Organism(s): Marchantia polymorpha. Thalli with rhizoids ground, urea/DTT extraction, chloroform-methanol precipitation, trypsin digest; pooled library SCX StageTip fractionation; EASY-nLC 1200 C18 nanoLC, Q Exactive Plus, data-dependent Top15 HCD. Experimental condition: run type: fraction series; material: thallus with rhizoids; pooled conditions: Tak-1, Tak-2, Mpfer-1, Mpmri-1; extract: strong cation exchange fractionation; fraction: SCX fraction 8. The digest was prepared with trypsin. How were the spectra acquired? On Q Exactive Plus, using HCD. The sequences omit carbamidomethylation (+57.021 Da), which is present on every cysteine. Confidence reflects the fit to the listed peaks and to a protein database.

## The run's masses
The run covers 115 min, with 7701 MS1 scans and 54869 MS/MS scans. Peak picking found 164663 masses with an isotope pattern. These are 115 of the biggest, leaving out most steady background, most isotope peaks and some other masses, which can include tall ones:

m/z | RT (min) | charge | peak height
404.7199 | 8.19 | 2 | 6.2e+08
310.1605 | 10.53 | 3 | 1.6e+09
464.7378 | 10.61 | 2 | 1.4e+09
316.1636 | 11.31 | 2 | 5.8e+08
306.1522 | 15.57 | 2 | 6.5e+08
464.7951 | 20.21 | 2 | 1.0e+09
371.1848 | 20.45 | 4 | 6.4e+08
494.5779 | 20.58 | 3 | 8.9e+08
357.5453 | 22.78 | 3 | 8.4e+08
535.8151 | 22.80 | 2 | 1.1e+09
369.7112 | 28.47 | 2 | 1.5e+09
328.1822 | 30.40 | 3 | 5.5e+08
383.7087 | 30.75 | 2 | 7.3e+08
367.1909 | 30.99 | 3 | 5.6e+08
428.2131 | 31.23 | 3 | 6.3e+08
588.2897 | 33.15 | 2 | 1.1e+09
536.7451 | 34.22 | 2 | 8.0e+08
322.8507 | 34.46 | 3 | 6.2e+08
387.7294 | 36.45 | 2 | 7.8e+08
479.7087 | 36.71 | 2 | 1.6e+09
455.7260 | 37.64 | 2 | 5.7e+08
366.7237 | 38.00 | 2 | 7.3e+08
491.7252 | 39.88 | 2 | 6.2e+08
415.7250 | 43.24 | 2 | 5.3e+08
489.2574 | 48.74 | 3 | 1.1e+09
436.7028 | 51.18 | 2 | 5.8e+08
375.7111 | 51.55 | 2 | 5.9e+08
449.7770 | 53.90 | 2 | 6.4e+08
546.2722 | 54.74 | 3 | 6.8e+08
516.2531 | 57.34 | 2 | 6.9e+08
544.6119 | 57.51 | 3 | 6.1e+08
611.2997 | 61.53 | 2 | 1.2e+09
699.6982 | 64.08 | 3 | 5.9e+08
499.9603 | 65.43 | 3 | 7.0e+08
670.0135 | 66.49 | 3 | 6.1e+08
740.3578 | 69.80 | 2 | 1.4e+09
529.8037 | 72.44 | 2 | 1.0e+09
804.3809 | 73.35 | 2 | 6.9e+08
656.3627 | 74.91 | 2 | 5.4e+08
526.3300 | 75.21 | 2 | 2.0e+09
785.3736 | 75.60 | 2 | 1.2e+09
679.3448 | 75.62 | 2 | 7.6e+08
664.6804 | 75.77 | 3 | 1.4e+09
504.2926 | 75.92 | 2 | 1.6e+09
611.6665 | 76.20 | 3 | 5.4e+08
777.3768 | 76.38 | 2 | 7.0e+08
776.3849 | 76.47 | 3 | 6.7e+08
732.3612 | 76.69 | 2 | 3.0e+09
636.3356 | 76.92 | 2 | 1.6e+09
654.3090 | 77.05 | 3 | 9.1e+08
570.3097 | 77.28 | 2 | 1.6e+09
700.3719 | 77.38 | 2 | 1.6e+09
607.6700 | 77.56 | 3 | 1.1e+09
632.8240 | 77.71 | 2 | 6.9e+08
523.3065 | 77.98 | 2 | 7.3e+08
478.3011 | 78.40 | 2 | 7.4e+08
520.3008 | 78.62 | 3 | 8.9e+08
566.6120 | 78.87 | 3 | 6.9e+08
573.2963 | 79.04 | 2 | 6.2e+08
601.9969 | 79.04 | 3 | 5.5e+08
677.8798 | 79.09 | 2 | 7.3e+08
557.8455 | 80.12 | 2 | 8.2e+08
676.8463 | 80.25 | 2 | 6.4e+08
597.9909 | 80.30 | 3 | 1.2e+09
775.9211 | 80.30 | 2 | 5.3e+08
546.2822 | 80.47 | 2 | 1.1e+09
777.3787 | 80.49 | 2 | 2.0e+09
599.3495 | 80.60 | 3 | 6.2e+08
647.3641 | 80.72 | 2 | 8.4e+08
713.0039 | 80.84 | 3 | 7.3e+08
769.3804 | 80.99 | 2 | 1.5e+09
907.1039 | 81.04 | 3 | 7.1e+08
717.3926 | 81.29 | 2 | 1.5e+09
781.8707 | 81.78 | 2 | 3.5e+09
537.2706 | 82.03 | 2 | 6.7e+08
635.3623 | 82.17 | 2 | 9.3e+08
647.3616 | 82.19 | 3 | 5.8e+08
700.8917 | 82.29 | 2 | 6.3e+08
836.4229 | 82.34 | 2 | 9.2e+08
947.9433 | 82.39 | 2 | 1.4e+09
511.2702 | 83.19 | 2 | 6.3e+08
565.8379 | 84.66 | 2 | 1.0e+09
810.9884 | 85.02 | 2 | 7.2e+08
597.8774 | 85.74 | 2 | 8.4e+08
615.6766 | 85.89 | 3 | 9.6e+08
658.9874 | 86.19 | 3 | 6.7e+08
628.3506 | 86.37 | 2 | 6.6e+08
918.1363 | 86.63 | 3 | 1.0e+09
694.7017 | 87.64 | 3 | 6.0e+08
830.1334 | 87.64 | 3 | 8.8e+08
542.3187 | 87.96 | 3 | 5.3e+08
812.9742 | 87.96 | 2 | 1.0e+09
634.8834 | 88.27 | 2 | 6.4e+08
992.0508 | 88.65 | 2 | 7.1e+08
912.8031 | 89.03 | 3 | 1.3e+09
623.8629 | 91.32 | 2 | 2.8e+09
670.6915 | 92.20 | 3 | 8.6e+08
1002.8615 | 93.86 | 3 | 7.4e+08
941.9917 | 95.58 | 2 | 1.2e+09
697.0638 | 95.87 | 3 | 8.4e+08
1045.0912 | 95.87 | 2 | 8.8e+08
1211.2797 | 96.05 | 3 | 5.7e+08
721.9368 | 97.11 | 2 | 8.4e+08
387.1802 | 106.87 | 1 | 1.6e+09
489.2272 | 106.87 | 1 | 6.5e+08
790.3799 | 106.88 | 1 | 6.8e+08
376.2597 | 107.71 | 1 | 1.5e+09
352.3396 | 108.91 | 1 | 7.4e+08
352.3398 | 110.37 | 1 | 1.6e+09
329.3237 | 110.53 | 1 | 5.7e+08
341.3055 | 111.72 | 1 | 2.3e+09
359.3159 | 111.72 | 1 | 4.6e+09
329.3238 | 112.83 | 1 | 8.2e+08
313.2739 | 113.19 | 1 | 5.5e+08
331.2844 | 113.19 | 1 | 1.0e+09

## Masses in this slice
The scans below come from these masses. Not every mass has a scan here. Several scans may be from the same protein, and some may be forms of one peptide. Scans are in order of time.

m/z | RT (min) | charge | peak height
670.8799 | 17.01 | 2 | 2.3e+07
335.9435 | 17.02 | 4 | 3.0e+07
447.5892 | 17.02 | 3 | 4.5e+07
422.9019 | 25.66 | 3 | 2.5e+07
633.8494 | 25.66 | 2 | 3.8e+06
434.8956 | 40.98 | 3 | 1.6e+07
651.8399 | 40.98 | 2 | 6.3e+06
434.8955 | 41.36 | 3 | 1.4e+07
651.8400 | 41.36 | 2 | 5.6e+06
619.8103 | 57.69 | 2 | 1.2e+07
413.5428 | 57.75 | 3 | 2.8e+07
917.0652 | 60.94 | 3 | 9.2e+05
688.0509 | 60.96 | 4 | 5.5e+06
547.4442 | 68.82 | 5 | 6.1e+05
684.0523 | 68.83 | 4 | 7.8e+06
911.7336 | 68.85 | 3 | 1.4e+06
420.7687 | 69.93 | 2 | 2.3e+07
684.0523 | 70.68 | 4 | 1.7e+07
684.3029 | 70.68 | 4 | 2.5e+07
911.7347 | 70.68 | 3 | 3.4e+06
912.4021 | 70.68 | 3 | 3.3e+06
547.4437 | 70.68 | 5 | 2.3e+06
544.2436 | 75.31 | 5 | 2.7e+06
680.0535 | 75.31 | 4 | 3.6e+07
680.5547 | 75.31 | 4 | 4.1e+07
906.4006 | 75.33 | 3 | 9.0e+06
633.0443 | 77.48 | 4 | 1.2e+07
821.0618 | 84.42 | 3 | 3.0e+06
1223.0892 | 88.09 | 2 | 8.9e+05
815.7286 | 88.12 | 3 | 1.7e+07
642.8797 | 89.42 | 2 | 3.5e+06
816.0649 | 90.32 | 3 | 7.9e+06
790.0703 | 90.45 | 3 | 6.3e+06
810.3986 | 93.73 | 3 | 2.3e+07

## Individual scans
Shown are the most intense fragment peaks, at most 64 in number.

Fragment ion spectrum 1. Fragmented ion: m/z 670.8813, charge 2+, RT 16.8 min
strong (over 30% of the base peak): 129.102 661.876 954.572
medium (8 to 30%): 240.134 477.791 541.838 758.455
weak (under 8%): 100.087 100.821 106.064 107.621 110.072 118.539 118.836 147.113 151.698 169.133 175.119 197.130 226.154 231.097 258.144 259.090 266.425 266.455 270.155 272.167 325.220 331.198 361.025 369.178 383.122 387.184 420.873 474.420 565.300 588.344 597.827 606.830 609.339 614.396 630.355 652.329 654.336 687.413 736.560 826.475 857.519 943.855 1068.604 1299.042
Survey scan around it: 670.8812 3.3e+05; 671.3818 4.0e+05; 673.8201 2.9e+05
Proposed peptide: EEKPVAVTRPSK
ID confidence: 0.99
Fragment annotation:
129.102 y1-H2O
147.113 y1
169.133 internal PV-CO
197.130 internal PV
226.154 internal KP
231.097 a2
240.134 internal EK-H2O
258.144 internal EK
259.090 b2
325.220 internal KPV
331.198 y3
369.178 b3-H2O
387.184 b3
477.791 y9^2
541.838 y10^2
565.300 b5-H2O
588.344 y5
597.827 b11^2
654.336 b6
661.876 prec-H2O^2
687.413 y6
758.455 y7
857.519 y8
954.572 y9

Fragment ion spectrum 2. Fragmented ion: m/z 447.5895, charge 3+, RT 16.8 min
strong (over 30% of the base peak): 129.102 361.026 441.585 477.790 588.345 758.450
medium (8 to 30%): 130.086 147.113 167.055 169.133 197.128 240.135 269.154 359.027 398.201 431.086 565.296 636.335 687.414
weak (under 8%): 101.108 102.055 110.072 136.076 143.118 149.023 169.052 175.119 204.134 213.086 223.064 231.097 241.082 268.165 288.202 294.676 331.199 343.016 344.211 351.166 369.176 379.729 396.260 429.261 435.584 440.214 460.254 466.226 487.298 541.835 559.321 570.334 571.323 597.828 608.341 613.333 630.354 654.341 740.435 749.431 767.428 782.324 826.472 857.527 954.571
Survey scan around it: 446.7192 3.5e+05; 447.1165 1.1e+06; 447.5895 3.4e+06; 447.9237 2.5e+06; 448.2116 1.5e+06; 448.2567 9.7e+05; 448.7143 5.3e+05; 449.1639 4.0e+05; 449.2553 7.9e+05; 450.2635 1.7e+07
Same neutral mass as scan 1, in a different charge state and at about the same time. Shared peaks include that scan's y3, y5, y6, y7, y8, y9, y9^2 and y10^2.
Proposed peptide: EEKPVAVTRPSK
ID confidence: 0.99
Fragment annotation:
101.108 imm(K)
102.055 a1
129.102 y1-H2O
130.086 y1-NH3
147.113 y1
169.133 internal PV-CO
197.128 internal PV
231.097 a2
241.082 b2-H2O
268.165 internal PVA
294.676 y5^2
331.199 y3
344.211 y6^2
369.176 b3-H2O
379.729 y7^2
396.260 internal KPVA
429.261 y8^2
441.585 prec-H2O^3
466.226 b4-H2O
477.790 y9^2
487.298 y4
541.835 y10^2
565.296 b5-H2O
570.334 y5-H2O
571.323 y5-NH3
588.345 y5
597.828 b11^2
636.335 b6-H2O
654.341 b6
687.414 y6
740.435 y7-H2O
758.450 y7
857.527 y8
954.571 y9

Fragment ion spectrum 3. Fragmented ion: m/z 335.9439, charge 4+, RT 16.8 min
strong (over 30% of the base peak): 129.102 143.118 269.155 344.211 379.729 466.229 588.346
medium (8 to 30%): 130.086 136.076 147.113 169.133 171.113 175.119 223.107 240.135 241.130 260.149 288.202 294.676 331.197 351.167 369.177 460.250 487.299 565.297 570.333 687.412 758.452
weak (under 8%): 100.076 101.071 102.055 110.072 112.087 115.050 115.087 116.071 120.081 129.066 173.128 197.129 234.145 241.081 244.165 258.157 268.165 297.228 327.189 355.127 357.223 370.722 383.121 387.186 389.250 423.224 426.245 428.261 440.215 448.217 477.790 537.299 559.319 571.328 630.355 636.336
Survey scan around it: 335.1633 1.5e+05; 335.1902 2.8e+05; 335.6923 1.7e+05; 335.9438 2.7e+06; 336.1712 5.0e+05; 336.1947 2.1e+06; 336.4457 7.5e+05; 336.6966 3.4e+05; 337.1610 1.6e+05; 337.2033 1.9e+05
Same neutral mass as scan 2, in a different charge state and at about the same time. Recurring here: that scan's y4, y5, y5^2, y6, y6^2, y7, y7^2 and y9^2.
Proposed peptide: EEKPVAVTRPSK
ID confidence: 0.99
Fragment annotation:
102.055 a1
112.087 imm(R-NH3)
129.102 y1-H2O
130.086 y1-NH3
143.118 internal VA-CO
147.113 y1
169.133 internal PV-CO
171.113 internal VA
197.129 internal PV
234.145 y2
241.081 b2-H2O
258.157 internal TR
268.165 internal PVA
294.676 y5^2
331.197 y3
344.211 y6^2
357.223 internal VTR
369.177 b3-H2O
370.722 y7-H2O^2
379.729 y7^2
387.186 b3
428.261 internal AVTR
466.229 b4-H2O
477.790 y9^2
487.299 y4
565.297 b5-H2O
570.333 y5-H2O
588.346 y5
636.336 b6-H2O
687.412 y6
758.452 y7

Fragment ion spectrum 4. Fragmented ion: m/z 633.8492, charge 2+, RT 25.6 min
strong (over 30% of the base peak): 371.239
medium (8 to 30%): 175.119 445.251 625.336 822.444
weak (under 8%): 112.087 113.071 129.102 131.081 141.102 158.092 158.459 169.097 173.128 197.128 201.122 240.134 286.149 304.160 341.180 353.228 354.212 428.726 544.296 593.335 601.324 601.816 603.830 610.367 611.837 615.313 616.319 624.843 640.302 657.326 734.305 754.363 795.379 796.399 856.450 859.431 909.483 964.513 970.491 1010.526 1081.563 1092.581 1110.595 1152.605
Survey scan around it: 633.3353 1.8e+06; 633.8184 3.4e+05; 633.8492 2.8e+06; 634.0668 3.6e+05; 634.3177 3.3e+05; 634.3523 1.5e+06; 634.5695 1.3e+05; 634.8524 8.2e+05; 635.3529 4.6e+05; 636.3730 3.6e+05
Proposed peptide: PAATLRPDAAQR
ID confidence: 0.99
Fragment annotation:
112.087 imm(R-NH3)
141.102 a2
158.092 y1-NH3
169.097 b2
175.119 y1
240.134 b3
286.149 y2-NH3
341.180 b4
353.228 internal TLR-H2O
354.212 b7^2
371.239 internal TLR
445.251 y4
593.335 b6-NH3
610.367 b6
624.843 prec-H2O^2
625.336 prec-NH3^2
640.302 y6-NH3
657.326 y6
796.399 y7-NH3
822.444 b8
909.483 y8-NH3
964.513 b10
1010.526 y9-NH3
1081.563 y10-NH3
1092.581 b11
1152.605 y11-NH3

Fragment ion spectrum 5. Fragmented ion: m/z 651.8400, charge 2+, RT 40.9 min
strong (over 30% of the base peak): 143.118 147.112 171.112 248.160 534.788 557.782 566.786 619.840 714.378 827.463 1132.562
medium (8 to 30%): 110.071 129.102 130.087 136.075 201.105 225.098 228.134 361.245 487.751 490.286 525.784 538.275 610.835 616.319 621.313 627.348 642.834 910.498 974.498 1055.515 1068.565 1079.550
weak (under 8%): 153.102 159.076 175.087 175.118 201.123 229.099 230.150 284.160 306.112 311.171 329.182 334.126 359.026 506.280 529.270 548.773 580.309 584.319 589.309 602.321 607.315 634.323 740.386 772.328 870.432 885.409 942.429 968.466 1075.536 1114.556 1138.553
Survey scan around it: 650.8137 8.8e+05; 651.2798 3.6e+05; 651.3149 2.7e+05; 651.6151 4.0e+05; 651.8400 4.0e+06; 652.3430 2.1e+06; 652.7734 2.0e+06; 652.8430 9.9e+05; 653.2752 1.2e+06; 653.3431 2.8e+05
Proposed peptide: AVGTM(+15.99)LSHELTK
ID confidence: 0.99
Fragment annotation:
110.071 imm(H)
129.102 y1-H2O
130.087 y1-NH3
143.118 a2
147.112 y1
153.102 b2-H2O
159.076 internal GT
171.112 b2
201.123 internal LS
225.098 internal SH
228.134 b3
230.150 y2-H2O
248.160 y2
306.112 internal GTM(+15.99)
311.171 b4-H2O
329.182 b4
361.245 y3
487.751 y8^2
490.286 y4
506.280 y9-CH4SO^2
529.270 y9-H2O^2
534.788 y10-CH4SO^2
538.275 y9^2
557.782 y10-H2O^2
566.786 y10^2
584.319 y11-CH4SO^2
607.315 y11-H2O^2
616.319 y11^2
619.840 prec-CH4SO^2
627.348 y5
642.834 prec-H2O^2
714.378 y6
827.463 y7
910.498 y8-CH4SO
942.429 b9
974.498 y8
1055.515 b10
1068.565 y10-CH4SO
1075.536 y9
1114.556 y10-H2O
1132.562 y10
1138.553 b11-H2O

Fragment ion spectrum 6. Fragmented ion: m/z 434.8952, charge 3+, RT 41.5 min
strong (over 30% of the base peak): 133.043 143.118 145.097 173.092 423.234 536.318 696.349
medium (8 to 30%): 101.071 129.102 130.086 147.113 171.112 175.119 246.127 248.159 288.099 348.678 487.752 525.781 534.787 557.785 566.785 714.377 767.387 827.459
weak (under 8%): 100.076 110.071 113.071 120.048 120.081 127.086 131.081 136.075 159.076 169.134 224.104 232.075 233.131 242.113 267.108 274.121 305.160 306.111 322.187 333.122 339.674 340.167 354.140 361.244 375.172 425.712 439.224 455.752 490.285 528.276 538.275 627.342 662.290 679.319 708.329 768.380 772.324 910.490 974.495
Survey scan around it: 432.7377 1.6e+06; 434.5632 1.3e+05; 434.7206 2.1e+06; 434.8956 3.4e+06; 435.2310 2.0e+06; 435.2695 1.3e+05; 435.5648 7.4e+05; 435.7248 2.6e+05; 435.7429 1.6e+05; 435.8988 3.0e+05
The same neutral mass as scan 5, at another charge. The peaks in common include that scan's y4, y5, y6, y7, y8, y8^2, y9^2 and y10^2.
Proposed peptide: AVGTM(+15.99)LSHELTK
ID confidence: 0.99
Fragment annotation:
110.071 imm(H)
129.102 y1-H2O
130.086 y1-NH3
143.118 a2
147.113 y1
171.112 b2
248.159 y2
288.099 internal GTM(+15.99)-H2O
306.111 internal GTM(+15.99)
354.140 internal SHE
361.244 y3
455.752 y8-CH4SO^2
487.752 y8^2
490.285 y4
534.787 y10-CH4SO^2
538.275 y9^2
557.785 y10-H2O^2
566.785 y10^2
627.342 y5
714.377 y6
827.459 y7
910.490 y8-CH4SO
974.495 y8
Apparently also in the isolation window: TACITFR (2+), giving b2 173.092, y1 175.119, y2 322.187, b3 333.122, y3 423.234, y4 536.318, y5 696.349, y6 767.387

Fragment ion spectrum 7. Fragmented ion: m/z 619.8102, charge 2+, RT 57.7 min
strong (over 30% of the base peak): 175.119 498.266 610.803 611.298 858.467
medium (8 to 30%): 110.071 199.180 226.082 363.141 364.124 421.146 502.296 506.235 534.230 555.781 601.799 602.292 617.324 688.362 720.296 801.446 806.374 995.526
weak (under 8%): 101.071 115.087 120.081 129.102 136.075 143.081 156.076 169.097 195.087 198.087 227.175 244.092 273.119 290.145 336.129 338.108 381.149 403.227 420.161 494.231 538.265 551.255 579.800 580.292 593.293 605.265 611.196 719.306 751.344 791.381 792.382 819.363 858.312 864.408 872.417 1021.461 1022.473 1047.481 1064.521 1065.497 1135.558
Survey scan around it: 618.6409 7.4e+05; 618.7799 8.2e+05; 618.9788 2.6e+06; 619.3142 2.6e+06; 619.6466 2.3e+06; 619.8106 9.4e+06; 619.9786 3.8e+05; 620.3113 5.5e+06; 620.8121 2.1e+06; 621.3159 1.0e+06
Proposed peptide: QDHGLADVLDR
ID confidence: 0.99
Fragment annotation:
101.071 a1
110.071 imm(H)
175.119 y1
195.087 internal HG
226.082 b2-H2O
244.092 b2
273.119 y2-NH3
290.145 y2
363.141 b3-H2O
364.124 b3-NH3
381.149 b3
403.227 y3
420.161 b4-H2O
421.146 b4-NH3
498.266 y9^2
502.296 y4
534.230 b5-NH3
551.255 b5
555.781 y10^2
605.265 b6-NH3
610.803 prec-H2O^2
611.298 prec-NH3^2
617.324 y5
688.362 y6
719.306 b7-H2O
720.296 b7-NH3
801.446 y7
819.363 b8-NH3
858.467 y8
995.526 y9
1047.481 b10-NH3

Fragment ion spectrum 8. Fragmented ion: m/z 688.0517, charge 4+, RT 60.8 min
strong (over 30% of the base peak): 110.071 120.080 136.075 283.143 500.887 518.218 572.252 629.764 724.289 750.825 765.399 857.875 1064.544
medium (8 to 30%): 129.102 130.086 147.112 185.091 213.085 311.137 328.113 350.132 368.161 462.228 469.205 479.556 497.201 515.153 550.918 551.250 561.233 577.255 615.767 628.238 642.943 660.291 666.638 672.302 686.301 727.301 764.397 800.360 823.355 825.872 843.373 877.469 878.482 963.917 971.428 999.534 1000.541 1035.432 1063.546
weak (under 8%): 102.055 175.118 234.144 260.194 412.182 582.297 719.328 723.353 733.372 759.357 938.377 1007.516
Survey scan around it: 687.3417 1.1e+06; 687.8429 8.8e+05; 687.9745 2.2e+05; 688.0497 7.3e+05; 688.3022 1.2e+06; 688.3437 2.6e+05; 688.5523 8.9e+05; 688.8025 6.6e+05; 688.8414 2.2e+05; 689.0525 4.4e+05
Proposed peptide: HM(+15.99)DDLVGHAEHLEVDPDVM(+15.99)DNNSK
ID confidence: 0.99
Fragment annotation:
102.055 imm(E)
110.071 imm(H)
129.102 y1-H2O
130.086 y1-NH3
147.112 y1
185.091 internal DP-CO
213.085 internal DP
234.144 y2
328.113 internal DPD
412.182 y7^2
462.228 y4
500.887 b13^3
515.153 b4
518.218 y9^2
561.233 b10^2
572.252 b15^3
577.255 y5
628.238 b5
629.764 b11^2
642.943 b17^3
660.291 y6-CH4SO
686.301 b12^2
724.289 y6
727.301 b6
750.825 b13^2
759.357 y7-CH4SO
800.360 b14^2
823.355 y7
857.875 b15^2
938.377 y8
963.917 b17^2
1035.432 y9
Apparently also in the isolation window: FYGEITQQM(+15.99)LK (2+), giving y2 260.194, b2 311.137, b3 368.161, b4 497.201, y6 764.397, y9 1063.546

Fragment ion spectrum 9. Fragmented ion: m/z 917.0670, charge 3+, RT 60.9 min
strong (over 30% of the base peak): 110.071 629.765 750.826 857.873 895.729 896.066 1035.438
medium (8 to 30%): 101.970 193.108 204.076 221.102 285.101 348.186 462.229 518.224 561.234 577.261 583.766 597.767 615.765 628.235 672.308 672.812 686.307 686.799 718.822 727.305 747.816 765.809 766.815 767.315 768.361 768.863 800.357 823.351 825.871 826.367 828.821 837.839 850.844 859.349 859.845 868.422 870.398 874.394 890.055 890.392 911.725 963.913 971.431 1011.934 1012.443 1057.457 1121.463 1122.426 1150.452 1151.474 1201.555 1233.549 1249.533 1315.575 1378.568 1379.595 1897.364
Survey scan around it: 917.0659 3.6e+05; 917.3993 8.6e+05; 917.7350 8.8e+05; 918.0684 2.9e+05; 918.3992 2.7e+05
The same neutral mass as scan 8, in a different charge state and at about the same time. Recurring here: that scan's b14^2, b15^2, b17^2, y4, y5, y7, y9 and y9^2.
Proposed peptide: HM(+15.99)DDLVGHAEHLEVDPDVM(+15.99)DNNSK
ID confidence: 0.99
Fragment annotation:
110.071 imm(H)
221.102 b2-CH4SO
285.101 b2
348.186 y3
462.229 y4
518.224 y9^2
561.234 b10^2
577.261 y5
628.235 b5
629.765 b11^2
686.307 b12^2
727.305 b6
750.826 b13^2
800.357 b14^2
823.351 y7
857.873 b15^2
895.729 prec-CH4SO^3
896.066 prec-CH4SO^3 isotope
963.913 b17^2
971.431 y9-CH4SO
1011.934 y18^2
1012.443 y18^2 isotope
1035.438 y9
1121.463 b10
1150.452 y10
1249.533 y11
1378.568 y12

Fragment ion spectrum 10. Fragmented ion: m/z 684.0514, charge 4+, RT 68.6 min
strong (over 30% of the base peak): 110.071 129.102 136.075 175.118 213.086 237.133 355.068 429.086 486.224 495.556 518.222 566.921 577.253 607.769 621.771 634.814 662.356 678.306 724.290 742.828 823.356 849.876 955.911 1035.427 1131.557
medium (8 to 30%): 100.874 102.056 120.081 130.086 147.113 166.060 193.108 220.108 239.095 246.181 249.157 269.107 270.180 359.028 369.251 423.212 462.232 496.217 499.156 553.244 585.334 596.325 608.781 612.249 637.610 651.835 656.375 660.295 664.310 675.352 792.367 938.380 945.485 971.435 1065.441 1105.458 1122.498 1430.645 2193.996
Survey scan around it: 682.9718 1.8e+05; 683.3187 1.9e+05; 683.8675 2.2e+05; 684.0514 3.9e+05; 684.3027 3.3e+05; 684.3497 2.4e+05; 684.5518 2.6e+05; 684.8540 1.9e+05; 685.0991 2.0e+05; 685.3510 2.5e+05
Compared with scan 8, this peptide measures about 16.00 Da lighter. Recurring here: scan 8's y1, y4, y5, y6, y7, y8, y9 and y9^2. Shifted by that mass, divided by the ion's charge: scan 8's b4 to 499.156, b5 to 612.249, b10^2 to 553.244, b11^2 to 621.771, b12^2 to 678.306.
Proposed peptide: HMDDLVGHAEHLEVDPDVM(+15.99)DNNSK
ID confidence: 0.99
Fragment annotation:
102.056 imm(E)
110.071 imm(H)
129.102 y1-H2O
130.086 y1-NH3
147.113 y1
213.086 internal DP
269.107 b2
270.180 internal LVG
462.232 y4
486.224 y9-CH4SO^2
495.556 b13^3
499.156 b4
518.222 y9^2
553.244 b10^2
566.921 b15^3
577.253 y5
612.249 b5
621.771 b11^2
637.610 b17^3
660.295 y6-CH4SO
678.306 b12^2
724.290 y6
742.828 b13^2
792.367 b14^2
823.356 y7
849.876 b15^2
938.380 y8
955.911 b17^2
971.435 y9-CH4SO
1035.427 y9
1105.458 b10

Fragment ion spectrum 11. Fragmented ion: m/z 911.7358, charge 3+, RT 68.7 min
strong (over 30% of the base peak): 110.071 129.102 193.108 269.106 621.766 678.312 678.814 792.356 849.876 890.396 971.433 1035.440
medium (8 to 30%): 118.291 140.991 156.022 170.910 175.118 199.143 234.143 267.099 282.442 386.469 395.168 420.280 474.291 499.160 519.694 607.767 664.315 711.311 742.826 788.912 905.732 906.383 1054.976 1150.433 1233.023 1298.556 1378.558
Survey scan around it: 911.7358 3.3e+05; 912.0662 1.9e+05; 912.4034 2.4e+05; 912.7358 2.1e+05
The same neutral mass as scan 10, in a different charge state and at about the same time. The peaks in common include scan 10's b2, b4, b11^2, b12^2, b13^2, b14^2, b15^2 and y9.
Proposed peptide: HMDDLVGHAEHLEVDPDVM(+15.99)DNNSK
ID confidence: 0.90
Fragment annotation:
110.071 imm(H)
129.102 y1-H2O
234.143 y2
269.106 b2
395.168 internal GHAE
499.160 b4
621.766 b11^2
678.312 b12^2
678.814 b12^2 isotope
711.311 b6
742.826 b13^2
792.356 b14^2
849.876 b15^2
890.396 prec-CH4SO^3
905.732 prec-H2O^3
906.383 y16-NH3^2
971.433 y9-CH4SO
1035.440 y9
1233.023 y22^2
1298.556 y23^2
1378.558 y12

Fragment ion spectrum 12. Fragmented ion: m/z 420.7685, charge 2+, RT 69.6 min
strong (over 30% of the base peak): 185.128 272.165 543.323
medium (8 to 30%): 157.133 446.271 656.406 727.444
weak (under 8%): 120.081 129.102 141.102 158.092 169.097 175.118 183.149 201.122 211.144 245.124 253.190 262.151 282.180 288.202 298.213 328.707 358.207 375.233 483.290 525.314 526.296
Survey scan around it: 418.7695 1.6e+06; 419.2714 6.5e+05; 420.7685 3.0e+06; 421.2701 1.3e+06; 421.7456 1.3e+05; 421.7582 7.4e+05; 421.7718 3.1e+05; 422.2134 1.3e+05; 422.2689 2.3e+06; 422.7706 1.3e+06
Proposed peptide: LALPALSR
ID confidence: 0.99
Fragment annotation:
141.102 internal PA-CO
157.133 a2
158.092 y1-NH3
169.097 internal PA
175.118 y1
183.149 internal LP-CO
185.128 b2
201.122 internal LS
211.144 internal LP
245.124 y2-NH3
262.151 y2
272.165 y5^2
282.180 internal ALP
298.213 b3
328.707 y6^2
358.207 y3-NH3
375.233 y3
446.271 y4
525.314 y5-H2O
526.296 y5-NH3
543.323 y5
656.406 y6
727.444 y7

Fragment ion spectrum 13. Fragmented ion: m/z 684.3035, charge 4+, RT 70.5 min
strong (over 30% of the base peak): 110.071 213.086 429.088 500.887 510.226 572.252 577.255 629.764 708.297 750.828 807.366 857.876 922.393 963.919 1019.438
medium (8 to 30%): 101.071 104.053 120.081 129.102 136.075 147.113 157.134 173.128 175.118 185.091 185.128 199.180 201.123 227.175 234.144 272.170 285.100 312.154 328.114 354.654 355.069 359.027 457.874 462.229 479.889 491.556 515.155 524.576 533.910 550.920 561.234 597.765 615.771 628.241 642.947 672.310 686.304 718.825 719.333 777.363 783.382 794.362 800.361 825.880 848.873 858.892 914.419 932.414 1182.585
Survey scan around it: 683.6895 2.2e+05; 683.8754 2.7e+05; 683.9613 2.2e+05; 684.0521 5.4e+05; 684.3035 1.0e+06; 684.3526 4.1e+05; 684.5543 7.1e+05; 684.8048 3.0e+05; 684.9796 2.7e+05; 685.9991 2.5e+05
Proposed peptide: HM(+15.99)DDLVGHAEHLEVDPDVMDNNSK via the M+1 peak
ID confidence: 0.85
Alternatives: H(+15.99)MDDLVGHAEHLEVDPDVMDNNSK via the M+1 peak (0.10)
The peaks do not settle the modification site.
Fragment annotation under the best match:
104.053 imm(M)
110.071 imm(H)
129.102 y1-H2O
147.113 y1
185.091 internal DP-CO
213.086 internal DP
234.144 y2
285.100 b2
312.154 internal VDP
328.114 internal DPD
354.654 y6^2
457.874 b12^3
462.229 y4
500.887 b13^3
510.226 y9^2
515.155 b4
533.910 b14^3
561.234 b10^2
572.252 b15^3
577.255 y5
628.241 b5
629.764 b11^2
642.947 b17^3
686.304 b12^2
708.297 y6
750.828 b13^2
800.361 b14^2
807.366 y7
848.873 b15-H2O^2
857.876 b15^2
922.393 y8
963.919 b17^2
1019.438 y9

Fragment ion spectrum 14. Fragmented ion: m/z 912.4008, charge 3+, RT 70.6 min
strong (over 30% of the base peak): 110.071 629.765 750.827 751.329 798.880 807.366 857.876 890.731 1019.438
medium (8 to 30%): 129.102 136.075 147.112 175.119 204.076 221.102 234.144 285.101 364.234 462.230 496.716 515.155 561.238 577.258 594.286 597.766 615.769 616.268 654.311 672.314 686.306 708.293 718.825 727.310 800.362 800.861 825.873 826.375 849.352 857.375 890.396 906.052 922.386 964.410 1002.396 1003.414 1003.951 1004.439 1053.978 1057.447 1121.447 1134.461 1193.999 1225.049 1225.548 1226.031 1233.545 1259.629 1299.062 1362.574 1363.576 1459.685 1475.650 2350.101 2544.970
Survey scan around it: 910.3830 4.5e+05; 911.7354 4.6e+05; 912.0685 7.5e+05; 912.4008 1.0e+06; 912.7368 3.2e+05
Proposed peptide: HM(+15.99)DDLVGHAEHLEVDPDVMDNNSK via the M+2 peak
ID confidence: 0.90
Alternatives: H(+15.99)MDDLVGHAEHLEVDPDVMDNNSK via the M+2 peak (0.10)
The peaks do not settle the modification site.
Fragment annotation under the best match:
110.071 imm(H)
129.102 y1-H2O
147.112 y1
221.102 b2-CH4SO
234.144 y2
285.101 b2
462.230 y4
496.716 b9^2
515.155 b4
561.238 b10^2
577.258 y5
629.765 b11^2
686.306 b12^2
708.293 y6
727.310 b6
750.827 b13^2
751.329 b13^2 isotope
800.362 b14^2
800.861 b14^2 isotope
807.366 y7
857.876 b15^2
890.396 prec-CH4SO^3
890.731 prec-CH4SO^3 isotope
906.052 prec-NH3^3
922.386 y8
1003.951 y18^2
1004.439 b18-H2O^2
1019.438 y9
1134.461 y10
1225.049 y22^2
1225.548 y22^2 isotope
1233.545 y11
1362.574 y12
1363.576 y12 isotope
1475.650 y13

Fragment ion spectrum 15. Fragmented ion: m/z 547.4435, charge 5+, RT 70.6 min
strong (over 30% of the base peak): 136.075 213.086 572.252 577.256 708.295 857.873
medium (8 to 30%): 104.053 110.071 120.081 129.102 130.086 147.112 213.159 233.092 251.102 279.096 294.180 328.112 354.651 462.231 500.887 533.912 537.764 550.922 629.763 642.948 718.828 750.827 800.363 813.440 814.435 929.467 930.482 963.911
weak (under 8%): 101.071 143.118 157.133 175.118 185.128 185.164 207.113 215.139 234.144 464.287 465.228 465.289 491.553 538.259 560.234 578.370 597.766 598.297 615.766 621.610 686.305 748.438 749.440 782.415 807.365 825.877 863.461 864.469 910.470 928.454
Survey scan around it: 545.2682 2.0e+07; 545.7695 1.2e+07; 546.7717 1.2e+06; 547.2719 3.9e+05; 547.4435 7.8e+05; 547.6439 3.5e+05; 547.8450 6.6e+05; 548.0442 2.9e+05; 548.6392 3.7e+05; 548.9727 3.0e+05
Same neutral mass as scan 10, in a different charge state, but 2 min later. A modification may sit on another residue here, which would move the fragments between the two sites. The peaks in common include scan 10's y1, y4 and y5.
Proposed peptide: HM(+15.99)DDLVGHAEHLEVDPDVMDNNSK
ID confidence: 0.90
Fragment annotation:
104.053 imm(M)
110.071 imm(H)
129.102 y1-H2O
130.086 y1-NH3
147.112 y1
185.164 internal LV-CO
213.086 internal DP
213.159 internal LV
234.144 y2
328.112 internal DPD
354.651 y6^2
462.231 y4
500.887 b13^3
533.912 b14^3
560.234 y5-NH3
572.252 b15^3
577.256 y5
629.763 b11^2
642.948 b17^3
686.305 b12^2
708.295 y6
750.827 b13^2
800.363 b14^2
807.365 y7
857.873 b15^2
963.911 b17^2

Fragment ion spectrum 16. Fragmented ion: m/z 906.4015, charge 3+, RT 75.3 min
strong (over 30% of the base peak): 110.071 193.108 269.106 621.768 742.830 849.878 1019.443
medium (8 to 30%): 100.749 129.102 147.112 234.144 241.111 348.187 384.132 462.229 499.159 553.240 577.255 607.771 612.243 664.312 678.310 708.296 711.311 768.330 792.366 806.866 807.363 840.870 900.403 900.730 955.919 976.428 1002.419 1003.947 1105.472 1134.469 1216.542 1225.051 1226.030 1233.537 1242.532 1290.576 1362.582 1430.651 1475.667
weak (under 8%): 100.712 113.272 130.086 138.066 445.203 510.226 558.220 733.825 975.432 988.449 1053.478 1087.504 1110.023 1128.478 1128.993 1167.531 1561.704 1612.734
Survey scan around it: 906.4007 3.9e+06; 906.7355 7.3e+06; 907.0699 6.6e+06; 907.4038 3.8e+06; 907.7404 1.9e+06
Compared with scan 10, the neutral mass is about 15.99 Da lighter. The peaks in common include scan 10's b12^2, b13^2, b14^2, b15^2, b17^2, y1, y4 and y5. Moved by the same mass, divided by the ion's charge: scan 10's y6 to 708.296, y7 to 807.363, y9 to 1019.443, y9^2 to 510.226.
Proposed peptide: HMDDLVGHAEHLEVDPDVMDNNSK
ID confidence: 0.99
Fragment annotation:
110.071 imm(H)
129.102 y1-H2O
130.086 y1-NH3
147.112 y1
234.144 y2
241.111 a2
269.106 b2
348.187 y3
384.132 b3
445.203 y4-NH3
462.229 y4
499.159 b4
510.226 y9^2
553.240 b10^2
558.220 internal PDVMD
577.255 y5
612.243 b5
621.768 b11^2
678.310 b12^2
708.296 y6
711.311 b6
733.825 b13-H2O^2
742.830 b13^2
768.330 b7
792.366 b14^2
806.866 y14^2
807.363 y7
840.870 b15-H2O^2
849.878 b15^2
900.403 prec-H2O^3
900.730 prec-NH3^3
955.919 b17^2
975.432 y17^2
976.428 b9
1002.419 y9-NH3
1003.947 y18^2
1019.443 y9
1053.478 y19^2
1105.472 b10
1110.023 y20^2
1128.478 b20^2
1134.469 y10
1167.531 y21^2
1216.542 y22-NH3^2
1225.051 y22^2
1233.537 y11
1242.532 b11
1290.576 y23^2
1362.582 y12
1475.667 y13
1612.734 y14

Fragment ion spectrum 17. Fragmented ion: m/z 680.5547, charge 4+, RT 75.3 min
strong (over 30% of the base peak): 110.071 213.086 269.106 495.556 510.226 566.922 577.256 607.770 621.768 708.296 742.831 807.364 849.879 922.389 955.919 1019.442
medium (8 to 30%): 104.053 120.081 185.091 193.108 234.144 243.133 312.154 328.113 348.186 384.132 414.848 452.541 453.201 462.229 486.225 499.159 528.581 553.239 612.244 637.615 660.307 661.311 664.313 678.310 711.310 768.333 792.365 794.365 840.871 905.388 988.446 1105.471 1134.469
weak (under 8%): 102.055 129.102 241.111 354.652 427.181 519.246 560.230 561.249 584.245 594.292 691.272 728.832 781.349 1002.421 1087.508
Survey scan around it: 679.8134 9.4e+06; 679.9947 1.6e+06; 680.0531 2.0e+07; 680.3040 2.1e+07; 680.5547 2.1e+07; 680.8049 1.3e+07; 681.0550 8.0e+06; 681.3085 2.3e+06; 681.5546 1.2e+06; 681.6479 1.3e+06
Proposed peptide: HMDDLVGHAEHLEVDPDVMDNNSK via the M+2 peak
ID confidence: 0.99
Fragment annotation:
102.055 imm(E)
104.053 imm(M)
110.071 imm(H)
129.102 y1-H2O
185.091 internal DP-CO
213.086 internal DP
234.144 y2
241.111 a2
243.133 internal LE
269.106 b2
312.154 internal VDP
328.113 internal DPD
348.186 y3
354.652 y6^2
384.132 b3
414.848 b11^3
427.181 internal VDPD
452.541 b12^3
453.201 b8^2
462.229 y4
495.556 b13^3
499.159 b4
510.226 y9^2
528.581 b14^3
553.239 b10^2
560.230 y5-NH3
566.922 b15^3
577.256 y5
584.245 a5
612.244 b5
621.768 b11^2
637.615 b17^3
678.310 b12^2
691.272 y6-NH3
708.296 y6
711.310 b6
742.831 b13^2
768.333 b7
792.365 b14^2
807.364 y7
840.871 b15-H2O^2
849.879 b15^2
905.388 b8
922.389 y8
955.919 b17^2
1002.421 y9-NH3
1019.442 y9
1105.471 b10
1134.469 y10

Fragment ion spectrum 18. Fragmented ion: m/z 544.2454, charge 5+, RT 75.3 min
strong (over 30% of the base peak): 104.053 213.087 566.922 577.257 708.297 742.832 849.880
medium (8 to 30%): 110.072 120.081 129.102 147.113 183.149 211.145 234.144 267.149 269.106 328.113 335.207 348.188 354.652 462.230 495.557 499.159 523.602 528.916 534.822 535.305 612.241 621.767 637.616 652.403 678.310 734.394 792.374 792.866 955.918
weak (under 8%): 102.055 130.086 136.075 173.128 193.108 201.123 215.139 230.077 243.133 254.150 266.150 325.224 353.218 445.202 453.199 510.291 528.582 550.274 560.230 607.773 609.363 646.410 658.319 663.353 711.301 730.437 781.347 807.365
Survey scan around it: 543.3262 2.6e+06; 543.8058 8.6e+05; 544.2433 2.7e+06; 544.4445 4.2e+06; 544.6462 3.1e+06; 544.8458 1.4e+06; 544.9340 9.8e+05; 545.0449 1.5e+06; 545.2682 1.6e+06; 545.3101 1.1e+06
Same neutral mass as scan 16, in a different charge state and at about the same time. Recurring here: that scan's b17^2, y1, y2, y3, y4, y5, y6 and y7.
Proposed peptide: HMDDLVGHAEHLEVDPDVMDNNSK
ID confidence: 0.99
Fragment annotation:
102.055 imm(E)
104.053 imm(M)
110.072 imm(H)
129.102 y1-H2O
130.086 y1-NH3
147.113 y1
213.087 internal DP
215.139 internal LE-CO
230.077 internal DN
234.144 y2
243.133 internal LE
269.106 b2
328.113 internal DPD
348.188 y3
354.652 y6^2
445.202 y4-NH3
453.199 b8^2
462.230 y4
495.557 b13^3
499.159 b4
528.582 b14^3
528.916 b14^3 isotope
560.230 y5-NH3
566.922 b15^3
577.257 y5
612.241 b5
621.767 b11^2
637.616 b17^3
678.310 b12^2
708.297 y6
742.832 b13^2
807.365 y7
849.880 b15^2
955.918 b17^2

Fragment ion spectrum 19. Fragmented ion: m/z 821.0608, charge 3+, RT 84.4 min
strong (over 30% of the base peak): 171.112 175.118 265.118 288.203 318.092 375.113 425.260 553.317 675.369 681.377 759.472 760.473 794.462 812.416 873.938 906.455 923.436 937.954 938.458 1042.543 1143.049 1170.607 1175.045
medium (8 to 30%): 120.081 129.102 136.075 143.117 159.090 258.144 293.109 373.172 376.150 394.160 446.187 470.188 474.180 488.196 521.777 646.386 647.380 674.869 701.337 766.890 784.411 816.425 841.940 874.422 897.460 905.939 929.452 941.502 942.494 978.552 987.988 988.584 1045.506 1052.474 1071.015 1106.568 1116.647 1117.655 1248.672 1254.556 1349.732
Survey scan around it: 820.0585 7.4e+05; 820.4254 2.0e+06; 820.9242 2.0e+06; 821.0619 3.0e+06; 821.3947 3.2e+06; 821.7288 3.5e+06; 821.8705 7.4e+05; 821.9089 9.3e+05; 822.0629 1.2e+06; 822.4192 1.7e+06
Proposed peptide: IGSDDVEDVM(+15.99)TLQTM(+15.99)IQQHLR
ID confidence: 0.99
Fragment annotation:
143.117 a2
171.112 b2
175.118 y1
258.144 b3
288.203 y2
318.092 internal SDD
373.172 b4
375.113 internal GSDD
425.260 y3
470.188 b5-H2O
488.196 b5
521.777 y8^2
553.317 y4
681.377 y5
794.462 y6
929.452 y15-NH3^2
937.954 y15^2
938.458 y15^2 isotope
941.502 y7
1042.543 y8
1170.607 y9

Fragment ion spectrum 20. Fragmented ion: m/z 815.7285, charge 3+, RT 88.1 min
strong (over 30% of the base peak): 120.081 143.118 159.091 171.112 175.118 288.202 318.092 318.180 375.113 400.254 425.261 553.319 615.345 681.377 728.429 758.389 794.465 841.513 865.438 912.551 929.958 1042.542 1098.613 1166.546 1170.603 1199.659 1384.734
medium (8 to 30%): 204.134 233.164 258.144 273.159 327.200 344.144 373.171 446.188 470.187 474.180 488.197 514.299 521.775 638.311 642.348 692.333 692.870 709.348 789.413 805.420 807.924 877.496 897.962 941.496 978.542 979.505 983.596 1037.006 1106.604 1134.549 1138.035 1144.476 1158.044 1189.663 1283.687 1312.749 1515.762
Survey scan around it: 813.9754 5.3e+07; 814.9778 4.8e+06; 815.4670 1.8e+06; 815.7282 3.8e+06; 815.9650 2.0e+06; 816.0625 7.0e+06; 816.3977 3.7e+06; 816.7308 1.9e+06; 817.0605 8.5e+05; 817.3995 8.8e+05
Against scan 19, the neutral mass is about 16.00 Da lighter. Recurring here: scan 19's y3, y4, y5, y6, y7, y8, y8^2 and y9. Shifted by that mass, divided by the ion's charge: scan 19's y15^2 to 929.958.
Proposed peptide: IGSDDVEDVMTLQTM(+15.99)IQQHLR
ID confidence: 0.99
Fragment annotation:
143.118 a2
171.112 b2
175.118 y1
258.144 b3
288.202 y2
318.092 internal SDD
344.144 internal DVE
373.171 b4
375.113 internal GSDD
425.261 y3
470.187 b5-H2O
488.197 b5
521.775 y8^2
553.319 y4
642.348 y10^2
681.377 y5
692.870 y11^2
758.389 y12^2
794.465 y6
807.924 y13^2
865.438 y14^2
877.496 y7-CH4SO
897.962 y15-CH4SO^2
929.958 y15^2
941.496 y7
978.542 y8-CH4SO
1037.006 y17^2
1042.542 y8
1106.604 y9-CH4SO
1134.549 y20-CH4SO^2
1138.035 y19^2
1144.476 b11-H2O
1166.546 y20^2
1170.603 y9
1283.687 y10
1384.734 y11
1515.762 y12

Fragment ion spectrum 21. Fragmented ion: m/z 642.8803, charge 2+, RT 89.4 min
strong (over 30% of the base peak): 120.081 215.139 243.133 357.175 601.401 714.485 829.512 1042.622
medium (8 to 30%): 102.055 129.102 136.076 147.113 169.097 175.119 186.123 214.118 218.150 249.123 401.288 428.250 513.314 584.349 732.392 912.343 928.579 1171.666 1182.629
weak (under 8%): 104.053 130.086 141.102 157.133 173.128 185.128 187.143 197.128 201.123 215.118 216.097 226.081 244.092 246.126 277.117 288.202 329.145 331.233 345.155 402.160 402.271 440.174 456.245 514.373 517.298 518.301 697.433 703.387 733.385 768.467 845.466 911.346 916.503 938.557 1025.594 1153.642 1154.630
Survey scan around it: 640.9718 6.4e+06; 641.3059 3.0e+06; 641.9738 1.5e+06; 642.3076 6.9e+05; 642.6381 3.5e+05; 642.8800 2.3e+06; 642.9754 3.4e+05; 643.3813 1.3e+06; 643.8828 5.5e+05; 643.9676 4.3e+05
Proposed peptide: LENVDLSLLLR
ID confidence: 0.99
Fragment annotation:
102.055 imm(E)
173.128 internal LS-CO
175.119 y1
186.123 internal NV-CO
201.123 internal LS
214.118 internal NV
215.139 a2
216.097 internal EN-CO
226.081 internal EN-H2O
243.133 b2
244.092 internal EN
288.202 y2
329.145 internal NVD
357.175 b3
401.288 y3
428.250 a4
456.245 b4
514.373 y4
601.401 y5
714.485 y6
829.512 y7
928.579 y8
1025.594 y9-NH3
1042.622 y9
1154.630 y10-NH3
1171.666 y10

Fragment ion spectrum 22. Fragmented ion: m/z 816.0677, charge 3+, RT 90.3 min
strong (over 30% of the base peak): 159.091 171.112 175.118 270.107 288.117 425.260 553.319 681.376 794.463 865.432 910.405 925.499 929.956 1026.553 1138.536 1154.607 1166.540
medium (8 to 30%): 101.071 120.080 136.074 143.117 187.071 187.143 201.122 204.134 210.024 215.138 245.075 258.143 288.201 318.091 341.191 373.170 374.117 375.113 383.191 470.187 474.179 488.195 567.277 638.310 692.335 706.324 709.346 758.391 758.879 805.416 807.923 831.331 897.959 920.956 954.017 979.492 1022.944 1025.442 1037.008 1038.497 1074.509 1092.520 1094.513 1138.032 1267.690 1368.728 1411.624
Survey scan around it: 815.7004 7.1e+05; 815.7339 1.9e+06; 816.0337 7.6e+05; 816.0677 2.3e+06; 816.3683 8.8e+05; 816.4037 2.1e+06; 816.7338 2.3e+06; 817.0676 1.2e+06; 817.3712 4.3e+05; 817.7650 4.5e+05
Proposed peptide: IGSDDVEDVM(+15.99)TLQTMIQQHLR via the M+1 peak
ID confidence: 0.99
Fragment annotation:
101.071 imm(Q)
143.117 a2
171.112 b2
175.118 y1
187.143 internal TL-CO
215.138 internal TL
245.075 internal ED
258.143 b3
288.201 y2
318.091 internal SDD
341.191 y5^2
373.170 b4
375.113 internal GSDD
425.260 y3
470.187 b5-H2O
488.195 b5
553.319 y4
681.376 y5
758.391 y12^2
794.463 y6
807.923 y13^2
831.331 b8
865.432 y14^2
897.959 y15-CH4SO^2
920.956 y15-H2O^2
925.499 y7
929.956 y15^2
979.492 y16^2
1026.553 y8
1037.008 y17^2
1094.513 y18^2
1138.032 y19^2
1138.536 y19^2 isotope
1154.607 y9
1166.540 y20^2
1267.690 y10
1368.728 y11

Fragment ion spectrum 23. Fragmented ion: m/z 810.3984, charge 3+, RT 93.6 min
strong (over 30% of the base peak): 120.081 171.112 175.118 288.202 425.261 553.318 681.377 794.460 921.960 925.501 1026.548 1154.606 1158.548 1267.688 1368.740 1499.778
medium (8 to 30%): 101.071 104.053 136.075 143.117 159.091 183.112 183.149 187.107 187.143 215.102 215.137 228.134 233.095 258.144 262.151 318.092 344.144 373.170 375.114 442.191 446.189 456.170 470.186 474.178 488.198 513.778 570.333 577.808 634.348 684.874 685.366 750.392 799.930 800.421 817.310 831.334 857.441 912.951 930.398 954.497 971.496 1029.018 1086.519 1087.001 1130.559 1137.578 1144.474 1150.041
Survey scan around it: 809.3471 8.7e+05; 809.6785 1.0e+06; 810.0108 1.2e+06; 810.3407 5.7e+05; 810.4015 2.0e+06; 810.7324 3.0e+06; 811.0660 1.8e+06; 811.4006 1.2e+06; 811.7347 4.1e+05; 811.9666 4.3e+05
Compared with scan 20, the neutral mass is about 15.99 Da lighter. Recurring here: that scan's b4, b5, y1, y2, y3, y4, y5 and y6. Shifted by that mass, divided by the ion's charge: scan 20's y7 to 925.501, y8 to 1026.548, y8^2 to 513.778, y9 to 1154.606, y10 to 1267.688.
Proposed peptide: IGSDDVEDVMTLQTMIQQHLR
ID confidence: 0.99
Fragment annotation:
101.071 imm(Q)
104.053 imm(M)
143.117 a2
171.112 b2
175.118 y1
187.107 internal DV-CO
187.143 internal TL-CO
215.102 internal DV
215.137 internal TL
233.095 internal MT
258.144 b3
288.202 y2
318.092 internal SDD
344.144 internal DVE
373.170 b4
375.114 internal GSDD
425.261 y3
470.186 b5-H2O
488.198 b5
513.778 y8^2
553.318 y4
577.808 y9^2
634.348 y10^2
681.377 y5
684.874 y11^2
750.392 y12^2
794.460 y6
799.930 y13^2
831.334 b8
857.441 y14^2
912.951 y15-H2O^2
921.960 y15^2
925.501 y7
930.398 b9
971.496 y16^2
1026.548 y8
1029.018 y17^2
1086.519 y18^2
1137.578 y9-NH3
1144.474 b11-H2O
1150.041 y20-NH3^2
1154.606 y9
1158.548 y20^2
1267.688 y10
1368.740 y11
1499.778 y12

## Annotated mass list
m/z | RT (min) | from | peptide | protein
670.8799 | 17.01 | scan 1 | EEKPVAVTRPSK | glutamate synthase (NADH) (A0AAF6AU64)
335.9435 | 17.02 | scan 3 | EEKPVAVTRPSK | glutamate synthase (NADH) (A0AAF6AU64)
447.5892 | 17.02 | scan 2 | EEKPVAVTRPSK | glutamate synthase (NADH) (A0AAF6AU64)
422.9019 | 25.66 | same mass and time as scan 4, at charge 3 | PAATLRPDAAQR | glutamate synthase (NADH) (A0AAF6AU64)
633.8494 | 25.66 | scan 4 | PAATLRPDAAQR | glutamate synthase (NADH) (A0AAF6AU64)
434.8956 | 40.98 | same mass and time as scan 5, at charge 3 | AVGTM(+15.99)LSHELTK | glutamate synthase (NADH) (A0AAF6AU64)
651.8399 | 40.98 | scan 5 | AVGTM(+15.99)LSHELTK | glutamate synthase (NADH) (A0AAF6AU64)
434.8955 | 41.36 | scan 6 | AVGTM(+15.99)LSHELTK | glutamate synthase (NADH) (A0AAF6AU64)
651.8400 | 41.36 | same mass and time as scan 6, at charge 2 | AVGTM(+15.99)LSHELTK | glutamate synthase (NADH) (A0AAF6AU64)
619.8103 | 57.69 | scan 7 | QDHGLADVLDR | glutamate synthase (NADH) (A0AAF6AU64)
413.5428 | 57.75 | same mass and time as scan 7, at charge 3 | QDHGLADVLDR | glutamate synthase (NADH) (A0AAF6AU64)
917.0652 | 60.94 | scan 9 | HM(+15.99)DDLVGHAEHLEVDPDVM(+15.99)DNNSK | glutamate synthase (NADH) (A0AAF6AU64)
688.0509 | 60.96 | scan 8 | HM(+15.99)DDLVGHAEHLEVDPDVM(+15.99)DNNSK | glutamate synthase (NADH) (A0AAF6AU64)
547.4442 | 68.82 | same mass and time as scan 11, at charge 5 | HMDDLVGHAEHLEVDPDVM(+15.99)DNNSK | glutamate synthase (NADH) (A0AAF6AU64)
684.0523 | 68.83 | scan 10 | HMDDLVGHAEHLEVDPDVM(+15.99)DNNSK | glutamate synthase (NADH) (A0AAF6AU64)
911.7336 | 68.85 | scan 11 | HMDDLVGHAEHLEVDPDVM(+15.99)DNNSK | glutamate synthase (NADH) (A0AAF6AU64)
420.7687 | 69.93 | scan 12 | LALPALSR | glutamate synthase (NADH) (A0AAF6AU64)
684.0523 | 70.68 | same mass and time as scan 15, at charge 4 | HM(+15.99)DDLVGHAEHLEVDPDVMDNNSK | glutamate synthase (NADH) (A0AAF6AU64)
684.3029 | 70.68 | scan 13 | HM(+15.99)DDLVGHAEHLEVDPDVMDNNSK via the M+1 peak (site uncertain) | glutamate synthase (NADH) (A0AAF6AU64)
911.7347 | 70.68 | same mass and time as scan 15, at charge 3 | HM(+15.99)DDLVGHAEHLEVDPDVMDNNSK | glutamate synthase (NADH) (A0AAF6AU64)
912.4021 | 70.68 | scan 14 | HM(+15.99)DDLVGHAEHLEVDPDVMDNNSK via the M+2 peak (site uncertain) | glutamate synthase (NADH) (A0AAF6AU64)
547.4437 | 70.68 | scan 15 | HM(+15.99)DDLVGHAEHLEVDPDVMDNNSK | glutamate synthase (NADH) (A0AAF6AU64)
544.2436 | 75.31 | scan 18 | HMDDLVGHAEHLEVDPDVMDNNSK | glutamate synthase (NADH) (A0AAF6AU64)
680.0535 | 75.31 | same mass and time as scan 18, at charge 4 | HMDDLVGHAEHLEVDPDVMDNNSK | glutamate synthase (NADH) (A0AAF6AU64)
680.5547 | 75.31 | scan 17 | HMDDLVGHAEHLEVDPDVMDNNSK via the M+2 peak | glutamate synthase (NADH) (A0AAF6AU64)
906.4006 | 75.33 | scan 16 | HMDDLVGHAEHLEVDPDVMDNNSK | glutamate synthase (NADH) (A0AAF6AU64)
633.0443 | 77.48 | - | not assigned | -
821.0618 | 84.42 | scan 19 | IGSDDVEDVM(+15.99)TLQTM(+15.99)IQQHLR | glutamate synthase (NADH) (A0AAF6AU64)
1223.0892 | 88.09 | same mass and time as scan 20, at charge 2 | IGSDDVEDVMTLQTM(+15.99)IQQHLR | glutamate synthase (NADH) (A0AAF6AU64)
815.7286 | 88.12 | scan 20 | IGSDDVEDVMTLQTM(+15.99)IQQHLR | glutamate synthase (NADH) (A0AAF6AU64)
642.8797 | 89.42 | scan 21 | LENVDLSLLLR | glutamate synthase (NADH) (A0AAF6AU64)
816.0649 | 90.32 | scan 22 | IGSDDVEDVM(+15.99)TLQTMIQQHLR via the M+1 peak | glutamate synthase (NADH) (A0AAF6AU64)
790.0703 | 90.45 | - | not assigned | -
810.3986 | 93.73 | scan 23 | IGSDDVEDVMTLQTMIQQHLR | glutamate synthase (NADH) (A0AAF6AU64)

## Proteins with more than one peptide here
- Scans 1, 2, 3, 4, 5, 6, 7, 8, 9, 10, 11, 12, 13, 14, 15, 16, 17, 18, 19, 20, 21, 22 and 23: 8 peptides of glutamate synthase (NADH) (Mp_1g25420, A0AAF6AU64). These scans cover residues 1344-1390, 1395-1405, 1410-1417, 1433-1444, 1607-1627 and 1727-1738 of its 2331 residues.